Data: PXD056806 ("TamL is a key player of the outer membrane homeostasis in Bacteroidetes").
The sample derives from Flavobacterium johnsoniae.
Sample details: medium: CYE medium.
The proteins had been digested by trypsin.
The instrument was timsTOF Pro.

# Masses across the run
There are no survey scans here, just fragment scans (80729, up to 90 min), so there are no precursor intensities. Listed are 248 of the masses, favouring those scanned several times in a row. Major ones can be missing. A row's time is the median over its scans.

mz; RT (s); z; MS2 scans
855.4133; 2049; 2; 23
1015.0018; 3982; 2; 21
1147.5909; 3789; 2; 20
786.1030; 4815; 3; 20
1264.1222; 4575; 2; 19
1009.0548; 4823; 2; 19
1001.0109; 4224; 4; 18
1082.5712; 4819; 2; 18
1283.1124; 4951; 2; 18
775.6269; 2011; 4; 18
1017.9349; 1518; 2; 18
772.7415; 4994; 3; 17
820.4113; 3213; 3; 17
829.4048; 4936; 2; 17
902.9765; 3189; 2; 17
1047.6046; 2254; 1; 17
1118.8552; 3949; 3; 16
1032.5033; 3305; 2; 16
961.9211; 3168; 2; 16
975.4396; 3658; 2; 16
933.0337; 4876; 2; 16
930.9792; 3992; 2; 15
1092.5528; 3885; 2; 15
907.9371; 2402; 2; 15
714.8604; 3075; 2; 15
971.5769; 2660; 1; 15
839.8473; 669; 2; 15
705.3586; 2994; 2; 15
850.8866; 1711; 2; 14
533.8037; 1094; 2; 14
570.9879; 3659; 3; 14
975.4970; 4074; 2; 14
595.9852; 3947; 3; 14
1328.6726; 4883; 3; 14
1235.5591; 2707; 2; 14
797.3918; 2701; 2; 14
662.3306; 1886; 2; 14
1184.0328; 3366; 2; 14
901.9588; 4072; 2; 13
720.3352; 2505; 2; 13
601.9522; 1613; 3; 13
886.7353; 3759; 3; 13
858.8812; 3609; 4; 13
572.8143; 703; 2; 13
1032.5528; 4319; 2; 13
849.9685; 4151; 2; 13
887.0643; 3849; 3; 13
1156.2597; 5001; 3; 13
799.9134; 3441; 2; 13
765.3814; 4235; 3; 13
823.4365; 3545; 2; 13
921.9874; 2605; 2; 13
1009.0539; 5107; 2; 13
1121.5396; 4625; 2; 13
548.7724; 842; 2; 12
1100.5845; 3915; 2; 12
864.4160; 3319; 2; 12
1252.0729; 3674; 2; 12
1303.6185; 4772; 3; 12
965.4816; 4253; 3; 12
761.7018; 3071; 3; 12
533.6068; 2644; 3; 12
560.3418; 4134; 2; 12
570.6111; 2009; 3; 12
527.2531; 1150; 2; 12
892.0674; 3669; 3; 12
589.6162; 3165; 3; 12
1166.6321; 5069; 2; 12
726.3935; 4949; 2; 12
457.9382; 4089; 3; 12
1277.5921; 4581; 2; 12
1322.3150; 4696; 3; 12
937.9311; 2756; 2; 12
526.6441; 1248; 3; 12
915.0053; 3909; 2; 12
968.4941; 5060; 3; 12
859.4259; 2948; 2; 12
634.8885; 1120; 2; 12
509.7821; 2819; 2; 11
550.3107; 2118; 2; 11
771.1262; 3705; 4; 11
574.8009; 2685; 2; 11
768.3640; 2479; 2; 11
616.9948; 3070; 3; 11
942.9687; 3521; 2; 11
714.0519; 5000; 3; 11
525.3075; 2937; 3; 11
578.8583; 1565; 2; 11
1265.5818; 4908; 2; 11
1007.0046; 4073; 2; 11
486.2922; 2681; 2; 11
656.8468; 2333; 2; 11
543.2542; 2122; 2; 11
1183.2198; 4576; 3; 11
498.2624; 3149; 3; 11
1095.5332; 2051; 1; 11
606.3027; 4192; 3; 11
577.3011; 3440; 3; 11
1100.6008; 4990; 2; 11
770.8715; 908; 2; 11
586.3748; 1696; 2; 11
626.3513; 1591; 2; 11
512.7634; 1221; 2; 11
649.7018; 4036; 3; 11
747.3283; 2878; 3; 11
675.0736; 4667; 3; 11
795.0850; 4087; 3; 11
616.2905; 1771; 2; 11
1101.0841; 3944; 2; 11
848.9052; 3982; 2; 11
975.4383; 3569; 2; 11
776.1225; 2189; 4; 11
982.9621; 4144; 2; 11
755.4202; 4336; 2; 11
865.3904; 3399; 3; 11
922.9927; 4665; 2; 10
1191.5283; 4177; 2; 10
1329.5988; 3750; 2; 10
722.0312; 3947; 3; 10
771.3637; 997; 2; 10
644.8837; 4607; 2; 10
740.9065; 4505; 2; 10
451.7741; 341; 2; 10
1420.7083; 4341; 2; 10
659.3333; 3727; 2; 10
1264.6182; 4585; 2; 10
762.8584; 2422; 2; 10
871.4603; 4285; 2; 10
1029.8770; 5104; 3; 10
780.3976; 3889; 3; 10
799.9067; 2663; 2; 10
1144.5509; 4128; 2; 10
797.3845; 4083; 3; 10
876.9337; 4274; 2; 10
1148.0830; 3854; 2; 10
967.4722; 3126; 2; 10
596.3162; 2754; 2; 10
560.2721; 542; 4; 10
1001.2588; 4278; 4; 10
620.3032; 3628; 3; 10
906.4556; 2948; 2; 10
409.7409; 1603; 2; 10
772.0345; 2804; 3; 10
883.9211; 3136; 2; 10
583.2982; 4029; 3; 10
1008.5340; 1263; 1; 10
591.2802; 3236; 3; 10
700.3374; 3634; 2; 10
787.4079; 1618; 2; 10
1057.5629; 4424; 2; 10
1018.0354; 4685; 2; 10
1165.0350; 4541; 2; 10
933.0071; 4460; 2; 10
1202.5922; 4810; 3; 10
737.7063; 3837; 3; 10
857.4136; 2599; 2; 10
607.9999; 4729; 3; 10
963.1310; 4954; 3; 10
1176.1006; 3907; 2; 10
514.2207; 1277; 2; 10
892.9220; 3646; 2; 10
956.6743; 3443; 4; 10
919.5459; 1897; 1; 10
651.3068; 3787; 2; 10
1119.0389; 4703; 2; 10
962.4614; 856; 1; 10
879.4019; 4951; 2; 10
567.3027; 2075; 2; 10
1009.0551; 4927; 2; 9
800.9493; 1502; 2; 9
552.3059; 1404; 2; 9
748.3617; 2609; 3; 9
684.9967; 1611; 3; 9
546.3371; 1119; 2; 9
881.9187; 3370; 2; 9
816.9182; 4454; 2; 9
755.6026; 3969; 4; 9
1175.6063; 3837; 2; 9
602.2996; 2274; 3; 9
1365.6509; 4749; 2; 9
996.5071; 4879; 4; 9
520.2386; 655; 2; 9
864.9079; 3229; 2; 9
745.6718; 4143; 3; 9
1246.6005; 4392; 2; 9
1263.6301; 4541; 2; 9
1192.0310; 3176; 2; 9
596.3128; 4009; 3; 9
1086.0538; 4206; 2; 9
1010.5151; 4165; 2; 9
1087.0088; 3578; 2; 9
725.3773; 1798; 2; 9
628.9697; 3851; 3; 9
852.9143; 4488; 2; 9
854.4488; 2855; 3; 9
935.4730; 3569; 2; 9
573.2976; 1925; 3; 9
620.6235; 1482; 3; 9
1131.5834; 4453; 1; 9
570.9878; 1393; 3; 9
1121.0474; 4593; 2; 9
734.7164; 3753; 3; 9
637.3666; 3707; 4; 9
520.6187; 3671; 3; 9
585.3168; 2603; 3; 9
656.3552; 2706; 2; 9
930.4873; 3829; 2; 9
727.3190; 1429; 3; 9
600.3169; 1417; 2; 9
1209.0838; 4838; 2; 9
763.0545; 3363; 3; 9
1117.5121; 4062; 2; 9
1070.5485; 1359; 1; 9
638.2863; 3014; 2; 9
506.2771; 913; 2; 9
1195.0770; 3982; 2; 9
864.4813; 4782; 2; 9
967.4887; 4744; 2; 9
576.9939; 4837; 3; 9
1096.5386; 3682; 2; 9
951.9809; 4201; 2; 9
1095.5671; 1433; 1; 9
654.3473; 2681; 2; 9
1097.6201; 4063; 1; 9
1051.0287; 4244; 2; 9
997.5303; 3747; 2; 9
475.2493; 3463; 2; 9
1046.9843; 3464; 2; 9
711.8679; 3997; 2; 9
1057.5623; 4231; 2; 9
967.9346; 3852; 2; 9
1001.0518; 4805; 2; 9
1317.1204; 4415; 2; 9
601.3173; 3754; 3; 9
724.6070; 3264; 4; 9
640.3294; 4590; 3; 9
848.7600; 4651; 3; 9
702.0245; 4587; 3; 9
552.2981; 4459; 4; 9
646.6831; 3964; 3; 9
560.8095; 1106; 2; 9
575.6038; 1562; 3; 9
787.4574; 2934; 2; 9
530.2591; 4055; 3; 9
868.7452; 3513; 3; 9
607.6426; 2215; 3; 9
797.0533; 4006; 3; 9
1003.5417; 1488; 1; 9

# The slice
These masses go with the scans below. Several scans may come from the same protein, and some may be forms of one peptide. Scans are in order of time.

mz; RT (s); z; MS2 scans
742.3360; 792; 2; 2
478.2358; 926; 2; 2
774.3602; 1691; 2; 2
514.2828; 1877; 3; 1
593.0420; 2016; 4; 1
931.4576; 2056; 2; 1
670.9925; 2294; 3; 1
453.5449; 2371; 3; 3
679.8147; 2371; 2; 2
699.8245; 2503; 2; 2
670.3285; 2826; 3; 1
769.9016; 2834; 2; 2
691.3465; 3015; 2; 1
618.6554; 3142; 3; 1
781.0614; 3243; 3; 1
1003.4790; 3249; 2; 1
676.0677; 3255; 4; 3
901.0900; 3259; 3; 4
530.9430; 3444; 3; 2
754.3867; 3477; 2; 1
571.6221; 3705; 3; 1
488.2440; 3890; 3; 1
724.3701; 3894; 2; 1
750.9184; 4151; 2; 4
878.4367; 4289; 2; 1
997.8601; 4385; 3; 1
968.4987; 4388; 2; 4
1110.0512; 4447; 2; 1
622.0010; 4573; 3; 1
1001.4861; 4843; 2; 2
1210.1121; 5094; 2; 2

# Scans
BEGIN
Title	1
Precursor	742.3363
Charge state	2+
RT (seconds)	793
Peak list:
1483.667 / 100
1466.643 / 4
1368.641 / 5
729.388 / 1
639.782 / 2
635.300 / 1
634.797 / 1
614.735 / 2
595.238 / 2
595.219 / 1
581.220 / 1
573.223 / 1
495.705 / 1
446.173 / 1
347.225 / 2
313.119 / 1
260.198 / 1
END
Fragment ions: y2 = 260.198; y3 = 347.225; y11 = 1368.641; y6-H2O = 729.388; b3-H2O = 313.119; p = 1483.667
Ranking:
#1 DTNNEYREDSLK: probable, 90%
Protein: Aconitase (SAMN05444388_11335, A0A1M5U7Q9)

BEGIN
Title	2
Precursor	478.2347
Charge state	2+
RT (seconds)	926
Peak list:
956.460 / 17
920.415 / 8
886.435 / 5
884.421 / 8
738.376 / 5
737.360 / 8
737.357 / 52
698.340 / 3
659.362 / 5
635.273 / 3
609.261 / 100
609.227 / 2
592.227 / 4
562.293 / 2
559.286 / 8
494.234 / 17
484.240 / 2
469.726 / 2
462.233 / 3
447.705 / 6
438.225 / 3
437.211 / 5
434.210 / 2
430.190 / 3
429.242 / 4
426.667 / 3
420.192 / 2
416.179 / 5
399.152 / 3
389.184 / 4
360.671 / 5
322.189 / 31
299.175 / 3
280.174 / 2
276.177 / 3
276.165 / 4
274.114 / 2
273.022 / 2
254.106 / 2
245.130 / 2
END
Fragment ions: y2 = 322.189; y3 = 437.211; y4 = 494.234; y5 = 609.261; y6 = 737.357; y7 = 884.421; b4 = 462.233; y3-NH3 = 420.192; y5-NH3 = 592.227; y6-NH3 2+ = 360.671; p-NH3 2+ = 469.726; internal KDGD = 416.179
Ranking:
#1 AFKDGDFR: confident, 99%
Protein: 3-methyl-2-oxobutanoate dehydrogenase (2-methylpropanoyl-transferring) (Fjoh_4512, A5FBA2)

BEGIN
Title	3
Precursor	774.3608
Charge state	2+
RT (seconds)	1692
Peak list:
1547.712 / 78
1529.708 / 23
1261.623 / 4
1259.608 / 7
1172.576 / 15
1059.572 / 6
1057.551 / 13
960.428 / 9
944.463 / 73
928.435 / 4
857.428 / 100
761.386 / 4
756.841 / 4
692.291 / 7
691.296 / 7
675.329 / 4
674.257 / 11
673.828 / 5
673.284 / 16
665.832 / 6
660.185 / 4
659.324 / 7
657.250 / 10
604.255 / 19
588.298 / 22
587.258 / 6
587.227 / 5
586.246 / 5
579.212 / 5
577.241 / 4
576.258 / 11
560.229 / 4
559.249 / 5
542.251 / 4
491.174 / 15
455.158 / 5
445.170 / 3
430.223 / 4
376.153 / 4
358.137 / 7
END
Fragment ions: y5 = 588.298; y6 = 659.324; y8 = 857.428; y9 = 944.463; y10 = 1057.551; y11 = 1172.576; y12 = 1259.608; y13 2+ = 673.828; b4 = 376.153; b5 = 491.174; b6 = 604.255; b7 = 691.296; b10 = 960.428; b4-H2O = 358.137; b6-H2O = 586.246; b6-NH3 = 587.227; b7-H2O = 673.284; b7-NH3 = 674.257; p = 1547.712
Ranking:
#1 NSSSDISPTAGQMPR: confident, 99%
Protein: 3-methyl-2-oxobutanoate dehydrogenase (2-methylpropanoyl-transferring) (Fjoh_4512, A5FBA2)

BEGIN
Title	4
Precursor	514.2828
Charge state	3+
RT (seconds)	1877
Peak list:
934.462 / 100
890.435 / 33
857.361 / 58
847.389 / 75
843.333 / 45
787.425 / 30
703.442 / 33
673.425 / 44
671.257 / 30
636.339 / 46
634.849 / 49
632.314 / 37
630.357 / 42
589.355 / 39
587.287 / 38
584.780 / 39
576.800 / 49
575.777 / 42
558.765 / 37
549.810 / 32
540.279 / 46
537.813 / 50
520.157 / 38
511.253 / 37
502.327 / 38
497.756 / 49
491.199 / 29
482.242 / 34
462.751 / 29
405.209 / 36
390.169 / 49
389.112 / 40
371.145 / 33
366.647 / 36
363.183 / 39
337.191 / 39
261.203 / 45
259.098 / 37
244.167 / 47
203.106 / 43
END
Fragment ions: y4 = 502.327; y5 = 589.355; b6 2+ = 363.183; b10 2+ = 584.780; b8-H2O = 934.462; b9-H2O 2+ = 511.253; b10-H2O 2+ = 575.777; b11-H2O 2+ = 632.314
Ranking:
#1 HQTTKENISEILK: probable, 90%
Protein: 3-methyl-2-oxobutanoate dehydrogenase (2-methylpropanoyl-transferring) (Fjoh_4512, A5FBA2)

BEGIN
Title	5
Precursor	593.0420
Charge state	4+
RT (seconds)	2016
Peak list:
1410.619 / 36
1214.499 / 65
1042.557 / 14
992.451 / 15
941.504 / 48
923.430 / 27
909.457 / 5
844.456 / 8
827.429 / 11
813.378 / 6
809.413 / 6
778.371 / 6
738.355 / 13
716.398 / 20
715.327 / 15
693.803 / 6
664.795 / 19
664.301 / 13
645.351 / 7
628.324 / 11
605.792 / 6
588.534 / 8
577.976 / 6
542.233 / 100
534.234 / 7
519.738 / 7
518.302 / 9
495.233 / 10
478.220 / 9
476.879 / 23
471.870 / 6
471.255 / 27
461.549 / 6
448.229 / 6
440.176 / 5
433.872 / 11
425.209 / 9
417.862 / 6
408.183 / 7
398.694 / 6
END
Fragment ions: y5 = 645.351; y6 = 716.398; y7 = 844.456; y8 = 941.504; y8 2+ = 471.255; y9 = 1042.557; b6 = 738.355; b8 = 923.430; b9 2+ = 542.233; b10 = 1214.499; b11 2+ = 664.301; b12 3+ = 476.879; y5-NH3 = 628.324; y7-NH3 = 827.429; b12-H2O = 1410.619; p-H2O 4+ = 588.534
Ranking:
#1 SDRELHGQC(cam)MITPQAQQEIK: probable, 90%
Protein: Aconitase (SAMN05444388_11335, A0A1M5U7Q9)

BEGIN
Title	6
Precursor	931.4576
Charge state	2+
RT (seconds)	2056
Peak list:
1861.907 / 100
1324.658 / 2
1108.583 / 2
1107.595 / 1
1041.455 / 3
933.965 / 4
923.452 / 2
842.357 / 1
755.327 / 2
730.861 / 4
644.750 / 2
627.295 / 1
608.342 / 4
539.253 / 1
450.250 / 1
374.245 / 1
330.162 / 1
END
Fragment ions: y3 = 374.245; y5 = 608.342; y10 = 1107.595; y13 2+ = 730.861; b5 = 539.253; b7 = 755.327; b8 = 842.357; b10 = 1041.455; p = 1861.907
Ranking:
#1 SSNLHSESAQNVFSVQK: probable, 90%
Protein: 3-methyl-2-oxobutanoate dehydrogenase (2-methylpropanoyl-transferring) (Fjoh_4512, A5FBA2)

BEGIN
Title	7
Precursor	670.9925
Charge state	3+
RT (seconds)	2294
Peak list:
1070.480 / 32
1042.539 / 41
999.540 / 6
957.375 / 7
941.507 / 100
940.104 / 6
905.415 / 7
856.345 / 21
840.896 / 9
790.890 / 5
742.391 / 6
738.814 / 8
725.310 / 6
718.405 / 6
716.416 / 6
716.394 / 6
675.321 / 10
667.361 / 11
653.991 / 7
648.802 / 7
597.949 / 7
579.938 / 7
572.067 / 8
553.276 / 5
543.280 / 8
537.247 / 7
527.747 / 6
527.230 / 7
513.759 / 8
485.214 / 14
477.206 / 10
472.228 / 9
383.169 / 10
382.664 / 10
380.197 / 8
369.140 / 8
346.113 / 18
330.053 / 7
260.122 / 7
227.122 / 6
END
Relative to scan 5, this peptide measures about 358.18 Da lighter. Shared peaks include scan 5's y6, y8 and y9. Shifted by that mass, divided by the ion's charge: that scan's b11 2+ to 485.214 (b8 2+ here).
Fragment ions: y6 = 716.394; y8 = 941.507; y9 = 1042.539; b3 = 380.197; b6 = 725.310; b7 = 856.345; b8 2+ = 485.214; b9 = 1070.480; b9-NH3 2+ = 527.230; internal PQAQQ = 553.276
Ranking:
#1 ELHGQC(cam)MITPQAQQEIK: probable, 90%
Protein: Aconitase (SAMN05444388_11335, A0A1M5U7Q9)

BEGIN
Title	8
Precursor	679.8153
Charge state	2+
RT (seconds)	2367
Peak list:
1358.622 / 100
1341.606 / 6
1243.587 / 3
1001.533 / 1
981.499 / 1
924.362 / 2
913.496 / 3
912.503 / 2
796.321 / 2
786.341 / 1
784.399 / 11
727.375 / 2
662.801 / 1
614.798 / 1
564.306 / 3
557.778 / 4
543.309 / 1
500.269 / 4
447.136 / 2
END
Fragment ions: y4 = 564.306; y5 = 727.375; y6 = 784.399; y7 = 912.503; y8 2+ = 500.269; y9 2+ = 557.778; y10 = 1243.587; b4 = 447.136; b8 = 924.362; y8-H2O = 981.499; p = 1358.622
Ranking:
#1 DEDSKGYEIFR: confident, 99%
Protein: 3-methyl-2-oxobutanoate dehydrogenase (2-methylpropanoyl-transferring) (Fjoh_4512, A5FBA2)

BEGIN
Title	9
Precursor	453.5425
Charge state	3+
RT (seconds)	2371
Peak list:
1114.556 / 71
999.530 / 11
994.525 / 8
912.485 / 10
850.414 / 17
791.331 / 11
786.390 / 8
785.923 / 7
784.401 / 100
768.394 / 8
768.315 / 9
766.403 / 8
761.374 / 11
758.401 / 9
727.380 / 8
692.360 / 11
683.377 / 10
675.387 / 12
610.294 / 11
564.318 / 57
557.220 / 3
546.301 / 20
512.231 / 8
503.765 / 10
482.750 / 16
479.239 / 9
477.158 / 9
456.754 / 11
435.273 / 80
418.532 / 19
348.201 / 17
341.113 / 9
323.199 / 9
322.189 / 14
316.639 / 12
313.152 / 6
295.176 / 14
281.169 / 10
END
The same neutral mass as scan 8, in a different charge state and at about the same time. Recurring here: that scan's y4, y5 and y6.
Fragment ions: y2 = 322.189; y3 = 435.273; y4 = 564.318; y5 = 727.380; y6 = 784.401; y7 2+ = 456.754; y8 = 999.530; y9 = 1114.556; y4-H2O = 546.301; b5-H2O = 557.220
Ranking:
#1 DEDSKGYEIFR: probable, 90%
Protein: 3-methyl-2-oxobutanoate dehydrogenase (2-methylpropanoyl-transferring) (Fjoh_4512, A5FBA2)

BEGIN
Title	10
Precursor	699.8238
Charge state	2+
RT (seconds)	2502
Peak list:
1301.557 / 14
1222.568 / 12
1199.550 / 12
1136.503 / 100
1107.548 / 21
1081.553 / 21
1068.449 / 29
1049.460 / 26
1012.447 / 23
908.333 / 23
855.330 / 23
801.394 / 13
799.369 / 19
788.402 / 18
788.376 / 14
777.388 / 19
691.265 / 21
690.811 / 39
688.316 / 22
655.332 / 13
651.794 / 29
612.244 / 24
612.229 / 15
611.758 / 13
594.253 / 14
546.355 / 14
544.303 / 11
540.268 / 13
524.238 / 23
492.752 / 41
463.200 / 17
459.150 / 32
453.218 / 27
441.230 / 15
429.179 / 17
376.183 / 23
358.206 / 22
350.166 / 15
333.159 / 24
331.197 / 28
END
Fragment ions: y3 = 331.197; y5 = 544.303; y9 = 1049.460; y10 = 1136.503; b3 = 350.166; b5 = 612.244; b7 = 855.330; b9 = 1068.449; y6-H2O = 655.332; b4-H2O = 463.200; p-H2O 2+ = 690.811
Ranking:
#1 VYSMMNEVNPSK: probable, 90%
Protein: 3-methyl-2-oxobutanoate dehydrogenase (2-methylpropanoyl-transferring) (Fjoh_4512, A5FBA2)

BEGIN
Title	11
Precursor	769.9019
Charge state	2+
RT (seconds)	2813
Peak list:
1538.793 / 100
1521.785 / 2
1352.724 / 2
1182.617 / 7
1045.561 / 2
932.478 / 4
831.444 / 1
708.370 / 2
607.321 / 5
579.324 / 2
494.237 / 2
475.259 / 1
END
Fragment ions: nothing assigned
Ranking: unassigned

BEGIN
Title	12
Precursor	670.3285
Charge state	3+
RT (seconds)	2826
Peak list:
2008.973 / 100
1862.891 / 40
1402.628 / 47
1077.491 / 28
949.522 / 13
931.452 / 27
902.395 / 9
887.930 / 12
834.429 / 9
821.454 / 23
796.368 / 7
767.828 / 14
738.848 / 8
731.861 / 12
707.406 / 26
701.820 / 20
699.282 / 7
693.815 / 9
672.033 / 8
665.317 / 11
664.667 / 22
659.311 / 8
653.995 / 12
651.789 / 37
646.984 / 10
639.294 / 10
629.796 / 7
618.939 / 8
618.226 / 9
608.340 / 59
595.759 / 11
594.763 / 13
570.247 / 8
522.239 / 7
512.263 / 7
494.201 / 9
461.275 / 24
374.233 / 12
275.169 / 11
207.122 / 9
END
Fragment ions: y2 = 275.169; y3 = 374.233; y4 = 461.275; y5 = 608.340; y6 = 707.406; y7 = 821.454; y8 = 949.522; y16 2+ = 887.930; y17 2+ = 931.452; b8 = 902.395; b11 2+ = 594.763; b12 2+ = 651.789; b17 = 1862.891; p-NH3 3+ = 664.667; p = 2008.973
Ranking:
#1 FSSNLHSESAQNVFSVQK: confident, 99%
Protein: 3-methyl-2-oxobutanoate dehydrogenase (2-methylpropanoyl-transferring) (Fjoh_4512, A5FBA2)

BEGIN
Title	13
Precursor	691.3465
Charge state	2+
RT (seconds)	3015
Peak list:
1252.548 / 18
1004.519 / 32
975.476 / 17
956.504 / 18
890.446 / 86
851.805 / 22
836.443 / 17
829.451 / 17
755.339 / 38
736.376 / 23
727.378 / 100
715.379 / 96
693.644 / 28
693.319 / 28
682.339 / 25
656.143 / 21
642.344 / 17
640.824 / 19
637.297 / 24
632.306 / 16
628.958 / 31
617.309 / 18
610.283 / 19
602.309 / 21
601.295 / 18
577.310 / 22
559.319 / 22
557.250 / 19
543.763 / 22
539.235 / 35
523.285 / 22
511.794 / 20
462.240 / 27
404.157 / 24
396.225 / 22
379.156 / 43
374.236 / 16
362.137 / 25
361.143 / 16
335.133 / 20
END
Fragment ions: y4 = 462.240; y7 = 727.378; y8 = 890.446; b3 = 379.156; b3-NH3 = 362.137; b5-H2O = 637.297; p-H2O 2+ = 682.339
Ranking:
#1 NTYIYPPAPSMK: probable, 90%
Protein: methylmalonyl-CoA mutase (Fjoh_0014, A5FP21)

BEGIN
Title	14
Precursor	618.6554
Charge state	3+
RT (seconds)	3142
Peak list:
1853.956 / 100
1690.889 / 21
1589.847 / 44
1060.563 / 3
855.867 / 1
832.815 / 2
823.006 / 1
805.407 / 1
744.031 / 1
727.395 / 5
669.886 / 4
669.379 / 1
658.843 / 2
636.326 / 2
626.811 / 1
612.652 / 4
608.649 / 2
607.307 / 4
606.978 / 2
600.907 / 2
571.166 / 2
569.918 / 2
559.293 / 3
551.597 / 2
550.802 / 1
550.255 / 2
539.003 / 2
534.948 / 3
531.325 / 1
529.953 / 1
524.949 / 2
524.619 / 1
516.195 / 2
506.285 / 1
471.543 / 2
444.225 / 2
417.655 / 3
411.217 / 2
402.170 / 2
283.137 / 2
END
Fragment ions: y12 2+ = 669.379; y14 = 1589.847; y15 = 1690.889; b3 = 402.170; b7 2+ = 444.225; p-H2O 3+ = 612.652; p = 1853.956
Ranking:
#1 YTHDTIRPLSFYGGVK: probable, 90%
Protein: Aconitase (SAMN05444388_11335, A0A1M5U7Q9)

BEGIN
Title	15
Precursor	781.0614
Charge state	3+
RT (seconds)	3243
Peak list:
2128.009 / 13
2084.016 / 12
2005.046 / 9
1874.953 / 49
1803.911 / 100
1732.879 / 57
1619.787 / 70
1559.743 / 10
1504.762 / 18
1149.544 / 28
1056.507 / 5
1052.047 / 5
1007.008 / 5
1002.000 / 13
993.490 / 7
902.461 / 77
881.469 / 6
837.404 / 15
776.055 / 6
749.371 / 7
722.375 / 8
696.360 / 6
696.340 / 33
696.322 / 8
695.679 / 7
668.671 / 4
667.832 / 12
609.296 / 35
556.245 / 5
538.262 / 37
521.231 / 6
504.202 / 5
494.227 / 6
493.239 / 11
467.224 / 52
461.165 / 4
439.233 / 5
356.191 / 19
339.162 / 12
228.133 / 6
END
Fragment ions: y10 = 1149.544; y12 2+ = 667.832; y13 2+ = 696.340; y14 = 1504.762; y15 = 1619.787; y16 = 1732.879; y17 = 1803.911; y17 2+ = 902.461; y18 = 1874.953; y19 2+ = 1002.000; b3 = 339.162; b4 = 467.224; b5 = 538.262; b6 = 609.296; b7 = 722.375; b8 = 837.404; y19-NH3 2+ = 993.490; b5-NH3 = 521.231; internal LN = 228.133; internal LNQ = 356.191
Ranking:
#1 E(-h2o)LNQAAIDLGGKPEEAAQYDVK: unlikely, 35%
#2 other: likely, 65%
Protein: Hypothetical lipoprotein (Fjoh_1407, A5FK33), if the peptide is right

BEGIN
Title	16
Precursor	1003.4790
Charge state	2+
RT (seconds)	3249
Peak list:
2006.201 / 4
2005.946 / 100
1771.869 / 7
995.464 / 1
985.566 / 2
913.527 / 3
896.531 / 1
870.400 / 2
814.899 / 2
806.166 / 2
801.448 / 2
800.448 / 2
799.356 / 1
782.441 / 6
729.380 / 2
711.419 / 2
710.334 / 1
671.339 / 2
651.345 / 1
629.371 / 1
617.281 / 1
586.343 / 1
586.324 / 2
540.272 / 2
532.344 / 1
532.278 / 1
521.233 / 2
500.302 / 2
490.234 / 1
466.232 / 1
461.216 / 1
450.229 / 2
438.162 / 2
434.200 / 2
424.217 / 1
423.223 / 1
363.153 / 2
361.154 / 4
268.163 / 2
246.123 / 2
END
Fragment ions: y3 = 423.223; y16 = 1771.869; b8 = 799.356; b9 = 870.400; b4-H2O = 361.154; p = 2005.946
Ranking:
#1 SFSGVYSAAIKNDENFEK: possible, 60%
#2 other: possible, 40%
Protein: methylmalonyl-CoA mutase (Fjoh_0014, A5FP21), if the peptide is right

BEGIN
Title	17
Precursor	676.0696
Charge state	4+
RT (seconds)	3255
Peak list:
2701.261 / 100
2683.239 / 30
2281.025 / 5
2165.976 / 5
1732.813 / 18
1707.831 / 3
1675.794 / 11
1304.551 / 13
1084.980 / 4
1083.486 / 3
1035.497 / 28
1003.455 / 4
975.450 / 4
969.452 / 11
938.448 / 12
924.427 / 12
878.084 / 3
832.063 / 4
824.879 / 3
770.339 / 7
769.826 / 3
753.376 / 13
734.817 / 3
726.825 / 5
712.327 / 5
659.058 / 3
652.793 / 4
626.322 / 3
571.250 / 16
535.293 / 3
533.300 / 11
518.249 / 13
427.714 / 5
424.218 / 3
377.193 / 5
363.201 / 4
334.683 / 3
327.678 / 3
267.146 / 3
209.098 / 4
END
Fragment ions: y8 = 938.448; y9 = 1035.497; y9 2+ = 518.249; y14 = 1675.794; y15 = 1732.813; y16 2+ = 924.427; y18 2+ = 1003.455; y19 2+ = 1084.980; b5 = 533.300; b5 2+ = 267.146; b7 = 753.376; b7 2+ = 377.193; b8 2+ = 427.714; b9 = 969.452; b11 2+ = 571.250; b12 = 1304.551; b12 2+ = 652.793; b14 2+ = 769.826; b20 = 2165.976; b20 2+ = 1083.486; b15-H2O 2+ = 824.879; p = 2701.261; internal FSK = 363.201
Ranking:
#1 AHRPAYGTDGDYFSKPSAEDIFEK: confident, 99%
Protein: 3-methyl-2-oxobutanoate dehydrogenase (2-methylpropanoyl-transferring) (Fjoh_4512, A5FBA2)

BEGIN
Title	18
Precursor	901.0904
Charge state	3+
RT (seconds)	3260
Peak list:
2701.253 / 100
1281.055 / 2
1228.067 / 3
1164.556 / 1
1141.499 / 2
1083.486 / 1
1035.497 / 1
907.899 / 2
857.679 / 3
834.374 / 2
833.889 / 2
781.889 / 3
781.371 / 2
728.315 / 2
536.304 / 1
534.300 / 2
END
Fragment ions: y4 = 536.304; y9 = 1035.497; b11 = 1141.499; b15 2+ = 833.889; b20 2+ = 1083.486; y7-NH3 = 834.374; p = 2701.253
Ranking:
#1 AHRPAYGTDGDYFSKPSAEDIFEK: possible, 60%
#2 other: possible, 40%
Protein: 3-methyl-2-oxobutanoate dehydrogenase (2-methylpropanoyl-transferring) (Fjoh_4512, A5FBA2), if the peptide is right

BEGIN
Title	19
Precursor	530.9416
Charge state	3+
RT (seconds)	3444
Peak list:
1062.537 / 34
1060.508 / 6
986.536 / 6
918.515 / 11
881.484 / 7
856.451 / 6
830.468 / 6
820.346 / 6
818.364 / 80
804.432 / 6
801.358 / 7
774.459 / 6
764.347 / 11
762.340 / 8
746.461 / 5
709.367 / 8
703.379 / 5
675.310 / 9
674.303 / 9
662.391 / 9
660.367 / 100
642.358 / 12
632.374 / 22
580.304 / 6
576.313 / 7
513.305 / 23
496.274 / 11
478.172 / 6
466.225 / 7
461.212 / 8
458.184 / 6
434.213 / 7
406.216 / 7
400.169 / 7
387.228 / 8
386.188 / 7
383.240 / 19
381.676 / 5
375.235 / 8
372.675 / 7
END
Fragment ions: y3 = 383.240; y5 = 674.303; y7 = 818.364; y8 2+ = 466.225; b5 = 513.305; b6 = 660.367; b7 2+ = 387.228; b8 = 830.468; b5-NH3 = 496.274; b6-H2O = 642.358; b10-NH3 = 1060.508; a6 = 632.374
Ranking:
#1 KVDLGFIGSC(cam)MVHK: probable, 90%
Protein: Aconitase (SAMN05444388_11335, A0A1M5U7Q9)

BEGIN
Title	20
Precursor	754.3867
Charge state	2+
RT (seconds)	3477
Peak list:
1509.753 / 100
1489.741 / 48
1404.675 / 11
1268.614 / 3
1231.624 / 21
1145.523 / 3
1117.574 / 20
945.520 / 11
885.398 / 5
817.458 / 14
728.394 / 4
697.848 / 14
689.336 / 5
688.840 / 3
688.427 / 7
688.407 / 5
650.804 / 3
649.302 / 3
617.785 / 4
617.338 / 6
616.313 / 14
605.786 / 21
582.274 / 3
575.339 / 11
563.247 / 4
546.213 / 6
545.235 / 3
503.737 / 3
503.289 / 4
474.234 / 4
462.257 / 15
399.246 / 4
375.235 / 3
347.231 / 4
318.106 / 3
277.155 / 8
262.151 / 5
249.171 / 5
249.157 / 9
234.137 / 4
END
Fragment ions: y3 = 347.231; y4 = 462.257; y5 = 575.339; y6 = 688.427; y7 = 817.458; y8 = 945.520; y10 = 1117.574; y11 = 1231.624; y11 2+ = 616.313; y12 2+ = 697.848; b2 = 277.155; b5 = 563.247; y12-H2O 2+ = 688.840; y12-NH3 2+ = 689.336; b5-H2O = 545.235; b5-NH3 = 546.213; a2 = 249.157
Ranking:
#1 LYNGDQELIDISK: confident, 99%
Protein: Aconitase (SAMN05444388_11335, A0A1M5U7Q9)

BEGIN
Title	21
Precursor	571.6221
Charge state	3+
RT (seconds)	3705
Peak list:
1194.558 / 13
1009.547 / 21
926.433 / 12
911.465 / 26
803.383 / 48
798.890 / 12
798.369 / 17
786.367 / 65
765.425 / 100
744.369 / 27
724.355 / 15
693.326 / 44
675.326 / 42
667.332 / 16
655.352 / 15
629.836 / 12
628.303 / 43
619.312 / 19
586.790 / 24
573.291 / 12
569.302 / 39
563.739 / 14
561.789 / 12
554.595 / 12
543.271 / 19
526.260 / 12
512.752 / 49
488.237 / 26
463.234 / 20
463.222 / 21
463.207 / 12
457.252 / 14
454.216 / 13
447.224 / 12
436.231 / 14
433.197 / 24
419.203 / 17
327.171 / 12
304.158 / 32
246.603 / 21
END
Fragment ions: y2 = 304.158; y3 = 433.197; y5 = 675.326; y6 = 803.383; y9 = 1194.558; y6-NH3 = 786.367; b7-NH3 2+ = 447.224
Ranking:
#1 NIYKDYIQEIEER: probable, 90%
Protein: Aconitase (SAMN05444388_11335, A0A1M5U7Q9)

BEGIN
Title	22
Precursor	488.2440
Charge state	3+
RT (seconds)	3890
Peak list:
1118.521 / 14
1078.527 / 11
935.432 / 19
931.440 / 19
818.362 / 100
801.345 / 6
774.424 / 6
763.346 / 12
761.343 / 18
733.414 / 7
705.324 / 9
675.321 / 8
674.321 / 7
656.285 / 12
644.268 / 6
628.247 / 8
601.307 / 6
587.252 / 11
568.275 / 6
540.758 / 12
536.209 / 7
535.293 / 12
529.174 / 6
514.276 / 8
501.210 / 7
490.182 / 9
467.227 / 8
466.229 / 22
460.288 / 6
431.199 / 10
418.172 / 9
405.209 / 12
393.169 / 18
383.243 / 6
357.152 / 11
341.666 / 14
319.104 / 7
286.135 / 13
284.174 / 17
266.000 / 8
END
Against scan 19, this peptide measures about 128.09 Da lighter. The peaks in common include scan 19's y3, y7 and y8 2+.
Fragment ions: y2 = 284.174; y3 = 383.243; y4 = 514.276; y5 = 674.321; y6 = 761.343; y7 = 818.362; y8 = 931.440; y8 2+ = 466.229; y9 = 1078.527; y10 2+ = 568.275; y7-NH3 = 801.345; y10-NH3 = 1118.521
Ranking:
#1 VDLGFIGSC(cam)MVHK: confident, 99%
Protein: Aconitase (SAMN05444388_11335, A0A1M5U7Q9)

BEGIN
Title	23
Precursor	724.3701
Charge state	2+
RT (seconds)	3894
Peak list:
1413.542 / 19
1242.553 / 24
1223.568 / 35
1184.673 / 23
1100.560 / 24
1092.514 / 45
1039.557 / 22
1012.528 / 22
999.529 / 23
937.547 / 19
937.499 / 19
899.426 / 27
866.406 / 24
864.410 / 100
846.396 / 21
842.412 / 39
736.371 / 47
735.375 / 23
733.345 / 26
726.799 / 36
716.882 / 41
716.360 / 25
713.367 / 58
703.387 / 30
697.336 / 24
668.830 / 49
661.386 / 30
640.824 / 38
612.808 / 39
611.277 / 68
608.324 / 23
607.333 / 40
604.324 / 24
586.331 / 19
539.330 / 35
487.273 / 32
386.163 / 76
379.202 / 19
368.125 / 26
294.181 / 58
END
Fragment ions: y3 = 379.202; y7 = 735.375; y8 = 864.410; y10 = 1092.514; y11 2+ = 611.277; b6 = 713.367; b7 = 842.412; b9 = 1012.528; y8-H2O = 846.396; b8-H2O = 937.499
Ranking:
#1 LIEEVEELGGMTK: confident, 99%
Protein: methylmalonyl-CoA mutase (Fjoh_0014, A5FP21)

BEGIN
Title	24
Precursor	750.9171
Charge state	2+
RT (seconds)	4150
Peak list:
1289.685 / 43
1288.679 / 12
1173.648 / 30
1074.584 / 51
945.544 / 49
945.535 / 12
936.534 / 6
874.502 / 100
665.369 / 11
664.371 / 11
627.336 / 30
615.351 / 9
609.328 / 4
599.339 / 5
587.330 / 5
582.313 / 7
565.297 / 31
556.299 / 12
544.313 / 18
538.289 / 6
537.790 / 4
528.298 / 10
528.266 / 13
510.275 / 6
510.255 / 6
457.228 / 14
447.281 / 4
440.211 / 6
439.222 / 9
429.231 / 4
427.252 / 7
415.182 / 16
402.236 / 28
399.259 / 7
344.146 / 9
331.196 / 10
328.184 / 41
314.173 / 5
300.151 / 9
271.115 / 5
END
Fragment ions: y3 = 331.196; y4 = 402.236; y5 = 565.297; y6 = 664.371; y8 = 874.502; y9 = 945.544; y10 = 1074.584; y10 2+ = 537.790; y11 = 1173.648; y11 2+ = 587.330; y12 = 1288.679; b3 = 328.184; b4 = 427.252; b5 = 556.299; b6 = 627.336; b9 = 936.534; y3-NH3 = 314.173; b5-H2O = 538.289; b6-H2O = 609.328; a4 = 399.259; a6 = 599.339; internal DVE = 344.146; internal DVEA = 415.182; internal LDVE = 457.228; internal PLVYA = 544.313
Ranking:
#1 VLDVEAPLVYAPSK: confident, 99%
Protein: Aconitase (SAMN05444388_11335, A0A1M5U7Q9)

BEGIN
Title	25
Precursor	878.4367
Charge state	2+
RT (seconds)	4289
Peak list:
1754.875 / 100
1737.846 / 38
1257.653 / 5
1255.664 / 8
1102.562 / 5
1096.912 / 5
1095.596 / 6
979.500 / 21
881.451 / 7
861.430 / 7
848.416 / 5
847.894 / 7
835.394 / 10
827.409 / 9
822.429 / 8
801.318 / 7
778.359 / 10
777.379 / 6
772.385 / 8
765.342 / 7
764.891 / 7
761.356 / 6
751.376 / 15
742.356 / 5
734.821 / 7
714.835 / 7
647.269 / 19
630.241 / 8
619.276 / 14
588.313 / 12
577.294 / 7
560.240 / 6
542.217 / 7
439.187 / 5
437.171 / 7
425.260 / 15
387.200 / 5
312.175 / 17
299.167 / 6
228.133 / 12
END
Fragment ions: y2 = 312.175; y3 = 425.260; y5 = 751.376; y7 = 979.500; y9 = 1255.664; b2 = 228.133; b7 = 777.379; b6-NH3 = 647.269
Ranking:
#1 NLGTDYIDLYYLHR: probable, 90%
Protein: Predicted oxidoreductase (SAMN05444388_10565, A0A1M5NMP8)

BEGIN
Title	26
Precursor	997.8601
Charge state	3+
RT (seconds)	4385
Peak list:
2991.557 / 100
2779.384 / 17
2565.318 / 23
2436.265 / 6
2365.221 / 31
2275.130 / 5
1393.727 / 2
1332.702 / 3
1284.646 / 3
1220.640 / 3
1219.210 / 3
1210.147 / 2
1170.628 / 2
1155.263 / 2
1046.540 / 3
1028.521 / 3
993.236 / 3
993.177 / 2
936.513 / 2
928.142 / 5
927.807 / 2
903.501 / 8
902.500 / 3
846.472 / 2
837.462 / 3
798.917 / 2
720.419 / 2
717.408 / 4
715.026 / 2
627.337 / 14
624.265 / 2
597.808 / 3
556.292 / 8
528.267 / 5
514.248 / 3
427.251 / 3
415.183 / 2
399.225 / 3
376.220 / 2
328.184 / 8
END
Relative to scan 24, the neutral mass is about 1490.74 Da heavier. The peaks in common include that scan's b3, b4, b5 and b6. Moved by the same mass, divided by the ion's charge: scan 24's y8 to 2365.221 (y22 here), y9 to 2436.265 (y23 here), y10 to 2565.318 (y24 here), y11 2+ to 1332.702 (y25 2+ here), y12 to 2779.384 (y26 here).
Fragment ions: y7 = 717.408; y9 = 902.500; y11 2+ = 597.808; y19 2+ = 1028.521; y22 = 2365.221; y23 = 2436.265; y24 = 2565.318; y25 2+ = 1332.702; y26 = 2779.384; b3 = 328.184; b4 = 427.251; b5 = 556.292; b6 = 627.337; b8 = 837.462; b11 = 1170.628; b21 = 2275.130; y23-NH3 2+ = 1210.147; p = 2991.557; internal LVY = 376.220; internal DVEA = 415.183
Ranking:
#1 VLDVEAPLVYAPSKEVSYEGQGLTAVEK: probable, 90%
Protein: Aconitase (SAMN05444388_11335, A0A1M5U7Q9)

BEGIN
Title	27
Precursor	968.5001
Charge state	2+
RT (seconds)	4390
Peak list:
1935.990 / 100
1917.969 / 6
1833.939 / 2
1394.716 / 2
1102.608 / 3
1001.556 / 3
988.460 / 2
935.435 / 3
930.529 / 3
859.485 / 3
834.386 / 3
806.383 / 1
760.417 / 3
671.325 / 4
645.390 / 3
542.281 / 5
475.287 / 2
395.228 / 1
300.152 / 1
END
Fragment ions: y4 = 475.287; y6 = 645.390; y7 = 760.417; y8 = 859.485; y9 = 930.529; y10 = 1001.556; y11 = 1102.608; y13 = 1394.716; b3 = 300.152; b5 = 542.281; b6 = 671.325; b7 = 834.386; b8 = 935.435; b4-H2O = 395.228; b9-H2O = 988.460; p = 1935.990
Ranking:
#1 TPTIEEYTAAVDGINLTK: confident, 99%
Protein: Aconitase (SAMN05444388_11335, A0A1M5U7Q9)

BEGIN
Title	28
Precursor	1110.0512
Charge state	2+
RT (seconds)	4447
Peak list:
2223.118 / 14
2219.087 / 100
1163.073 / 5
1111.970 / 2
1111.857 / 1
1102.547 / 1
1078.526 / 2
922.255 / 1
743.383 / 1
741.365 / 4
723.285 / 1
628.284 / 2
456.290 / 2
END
Fragment ions: y11 = 1078.526; b6 = 628.284; b7 = 741.365; b14 2+ = 743.383; p = 2219.087
Ranking:
#1 SAFNAHIWTLGVTSLNDGGMK: possible, 60%
#2 other: possible, 40%
Protein: Hypothetical lipoprotein (Fjoh_1407, A5FK33), if the peptide is right

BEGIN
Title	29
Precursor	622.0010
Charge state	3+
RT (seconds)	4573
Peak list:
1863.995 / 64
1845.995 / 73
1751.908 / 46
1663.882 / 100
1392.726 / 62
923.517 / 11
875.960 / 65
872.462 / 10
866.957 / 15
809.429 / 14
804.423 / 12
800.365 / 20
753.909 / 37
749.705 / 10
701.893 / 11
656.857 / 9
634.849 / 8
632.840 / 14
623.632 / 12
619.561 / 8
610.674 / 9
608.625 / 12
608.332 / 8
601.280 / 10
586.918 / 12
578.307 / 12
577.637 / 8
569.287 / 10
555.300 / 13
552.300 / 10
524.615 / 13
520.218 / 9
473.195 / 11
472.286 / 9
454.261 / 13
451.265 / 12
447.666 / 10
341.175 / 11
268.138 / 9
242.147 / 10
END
Fragment ions: y4 = 552.300; y5 2+ = 341.175; y6 = 809.429; y10 2+ = 632.840; y11 = 1392.726; y14 = 1663.882; y14 3+ = 555.300; y15 2+ = 875.960; b12 2+ = 656.857; y4-NH3 2+ = 268.138; y15-H2O 2+ = 866.957; b5-H2O = 454.261; p = 1863.995
Ranking:
#1 LSGTIQNDILKEFMVR: probable, 90%
Protein: methylmalonyl-CoA mutase (Fjoh_0014, A5FP21)

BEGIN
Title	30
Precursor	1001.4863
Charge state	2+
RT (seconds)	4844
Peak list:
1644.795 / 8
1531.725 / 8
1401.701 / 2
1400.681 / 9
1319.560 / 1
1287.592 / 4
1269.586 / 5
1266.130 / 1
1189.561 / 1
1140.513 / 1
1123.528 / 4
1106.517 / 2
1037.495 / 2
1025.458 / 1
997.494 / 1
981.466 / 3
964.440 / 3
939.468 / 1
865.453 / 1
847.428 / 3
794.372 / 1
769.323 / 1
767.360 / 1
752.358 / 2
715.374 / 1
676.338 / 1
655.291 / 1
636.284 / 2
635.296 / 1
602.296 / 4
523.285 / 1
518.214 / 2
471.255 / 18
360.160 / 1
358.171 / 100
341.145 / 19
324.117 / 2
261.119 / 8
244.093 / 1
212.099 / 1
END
Fragment ions: y2 = 261.119; y3 = 358.171; y4 = 471.255; y5 = 602.296; y6 = 715.374; b4 = 523.285; b6 = 752.358; b7 = 865.453; b9 = 1037.495; b11 = 1287.592; b12 = 1400.681; b13 = 1531.725; b14 = 1644.795; y2-NH3 = 244.093; y3-NH3 = 341.145; b7-H2O = 847.428; b10-H2O = 1106.517; b11-H2O = 1269.586
Ranking:
#1 VIYFNDLDGSYLMIPNQ: confident, 99%
Protein: Hypothetical lipoprotein (Fjoh_1407, A5FK33)

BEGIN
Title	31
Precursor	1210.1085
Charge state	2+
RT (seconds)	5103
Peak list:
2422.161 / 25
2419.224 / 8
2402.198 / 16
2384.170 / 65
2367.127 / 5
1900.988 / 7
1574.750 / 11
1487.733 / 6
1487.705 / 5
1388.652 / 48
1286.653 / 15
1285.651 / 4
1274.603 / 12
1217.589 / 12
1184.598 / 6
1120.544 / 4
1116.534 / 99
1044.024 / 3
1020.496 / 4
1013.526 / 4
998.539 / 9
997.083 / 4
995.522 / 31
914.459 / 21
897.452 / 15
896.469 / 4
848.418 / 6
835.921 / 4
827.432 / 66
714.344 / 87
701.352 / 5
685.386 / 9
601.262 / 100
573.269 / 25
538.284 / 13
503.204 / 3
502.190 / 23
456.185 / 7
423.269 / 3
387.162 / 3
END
Fragment ions: nothing assigned
Ranking: unidentified
Several fragments fit a peptide of similar m/z: QFQDVLLSVNGTPGNFYDYLK/2 at m/z 1209.60, with y4 = 538.284; y5 = 701.352; y6 = 848.418; y9 = 1116.534; y10 = 1217.589; y11 = 1274.603; y12 = 1388.652; y14 = 1574.750

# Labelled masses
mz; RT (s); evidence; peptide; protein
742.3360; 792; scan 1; DTNNEYREDSLK; Aconitase (A0A1M5U7Q9)
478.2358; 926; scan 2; AFKDGDFR; 3-methyl-2-oxobutanoate dehydrogenase (2-methylpropanoyl-transferring) (A5FBA2)
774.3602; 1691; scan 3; NSSSDISPTAGQMPR; 3-methyl-2-oxobutanoate dehydrogenase (2-methylpropanoyl-transferring) (A5FBA2)
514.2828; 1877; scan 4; HQTTKENISEILK; 3-methyl-2-oxobutanoate dehydrogenase (2-methylpropanoyl-transferring) (A5FBA2)
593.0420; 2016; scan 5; SDRELHGQC(cam)MITPQAQQEIK; Aconitase (A0A1M5U7Q9)
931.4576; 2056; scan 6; SSNLHSESAQNVFSVQK; 3-methyl-2-oxobutanoate dehydrogenase (2-methylpropanoyl-transferring) (A5FBA2)
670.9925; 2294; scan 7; ELHGQC(cam)MITPQAQQEIK; Aconitase (A0A1M5U7Q9)
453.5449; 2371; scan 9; DEDSKGYEIFR; 3-methyl-2-oxobutanoate dehydrogenase (2-methylpropanoyl-transferring) (A5FBA2)
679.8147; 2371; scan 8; DEDSKGYEIFR; 3-methyl-2-oxobutanoate dehydrogenase (2-methylpropanoyl-transferring) (A5FBA2)
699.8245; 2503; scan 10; VYSMMNEVNPSK; 3-methyl-2-oxobutanoate dehydrogenase (2-methylpropanoyl-transferring) (A5FBA2)
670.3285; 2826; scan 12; FSSNLHSESAQNVFSVQK; 3-methyl-2-oxobutanoate dehydrogenase (2-methylpropanoyl-transferring) (A5FBA2)
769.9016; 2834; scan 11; unlabelled; -
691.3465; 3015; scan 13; NTYIYPPAPSMK; methylmalonyl-CoA mutase (A5FP21)
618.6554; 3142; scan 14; YTHDTIRPLSFYGGVK; Aconitase (A0A1M5U7Q9)
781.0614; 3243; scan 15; E(-h2o)LNQAAIDLGGKPEEAAQYDVK (only a guess); Hypothetical lipoprotein (A5FK33), if the peptide is right
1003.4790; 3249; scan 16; SFSGVYSAAIKNDENFEK (uncertain); methylmalonyl-CoA mutase (A5FP21), if the peptide is right
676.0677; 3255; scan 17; AHRPAYGTDGDYFSKPSAEDIFEK; 3-methyl-2-oxobutanoate dehydrogenase (2-methylpropanoyl-transferring) (A5FBA2)
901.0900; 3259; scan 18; AHRPAYGTDGDYFSKPSAEDIFEK (uncertain); 3-methyl-2-oxobutanoate dehydrogenase (2-methylpropanoyl-transferring) (A5FBA2), if the peptide is right
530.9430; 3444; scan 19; KVDLGFIGSC(cam)MVHK; Aconitase (A0A1M5U7Q9)
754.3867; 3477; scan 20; LYNGDQELIDISK; Aconitase (A0A1M5U7Q9)
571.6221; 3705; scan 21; NIYKDYIQEIEER; Aconitase (A0A1M5U7Q9)
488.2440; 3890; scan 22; VDLGFIGSC(cam)MVHK; Aconitase (A0A1M5U7Q9)
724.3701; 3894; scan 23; LIEEVEELGGMTK; methylmalonyl-CoA mutase (A5FP21)
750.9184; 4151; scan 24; VLDVEAPLVYAPSK; Aconitase (A0A1M5U7Q9)
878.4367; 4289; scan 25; NLGTDYIDLYYLHR; Predicted oxidoreductase (A0A1M5NMP8)
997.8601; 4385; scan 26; VLDVEAPLVYAPSKEVSYEGQGLTAVEK; Aconitase (A0A1M5U7Q9)
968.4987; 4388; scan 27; TPTIEEYTAAVDGINLTK; Aconitase (A0A1M5U7Q9)
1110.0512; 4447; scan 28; SAFNAHIWTLGVTSLNDGGMK (uncertain); Hypothetical lipoprotein (A5FK33), if the peptide is right
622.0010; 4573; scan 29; LSGTIQNDILKEFMVR; methylmalonyl-CoA mutase (A5FP21)
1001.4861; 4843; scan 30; VIYFNDLDGSYLMIPNQ; Hypothetical lipoprotein (A5FK33)
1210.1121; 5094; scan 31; unlabelled; -

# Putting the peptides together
- Scans 1, 5, 7, 14, 19, 20, 21, 22, 24, 26 and 27: 11 peptides of Aconitase (SAMN05444388_11335, A0A1M5U7Q9). These scans cover residues 2-14, 39-50, 199-218, 340-352, 383-410, 731-760 and 896-913 of its 923 residues.
- Scans 2, 3, 4, 6, 8, 9, 10, 12 and 17: 8 peptides of 3-methyl-2-oxobutanoate dehydrogenase (2-methylpropanoyl-transferring) (Fjoh_4512, A5FBA2). These scans cover residues 64-71, 136-150, 226-238, 243-253, 439-456 and 763-798 of its 804 residues. Scan 18 may belong here too.
- Scans 13, 23 and 29: 3 peptides of methylmalonyl-CoA mutase (Fjoh_0014, A5FP21). These scans cover residues 184-211 and 415-427 of its 711 residues. Scan 16 may belong here too.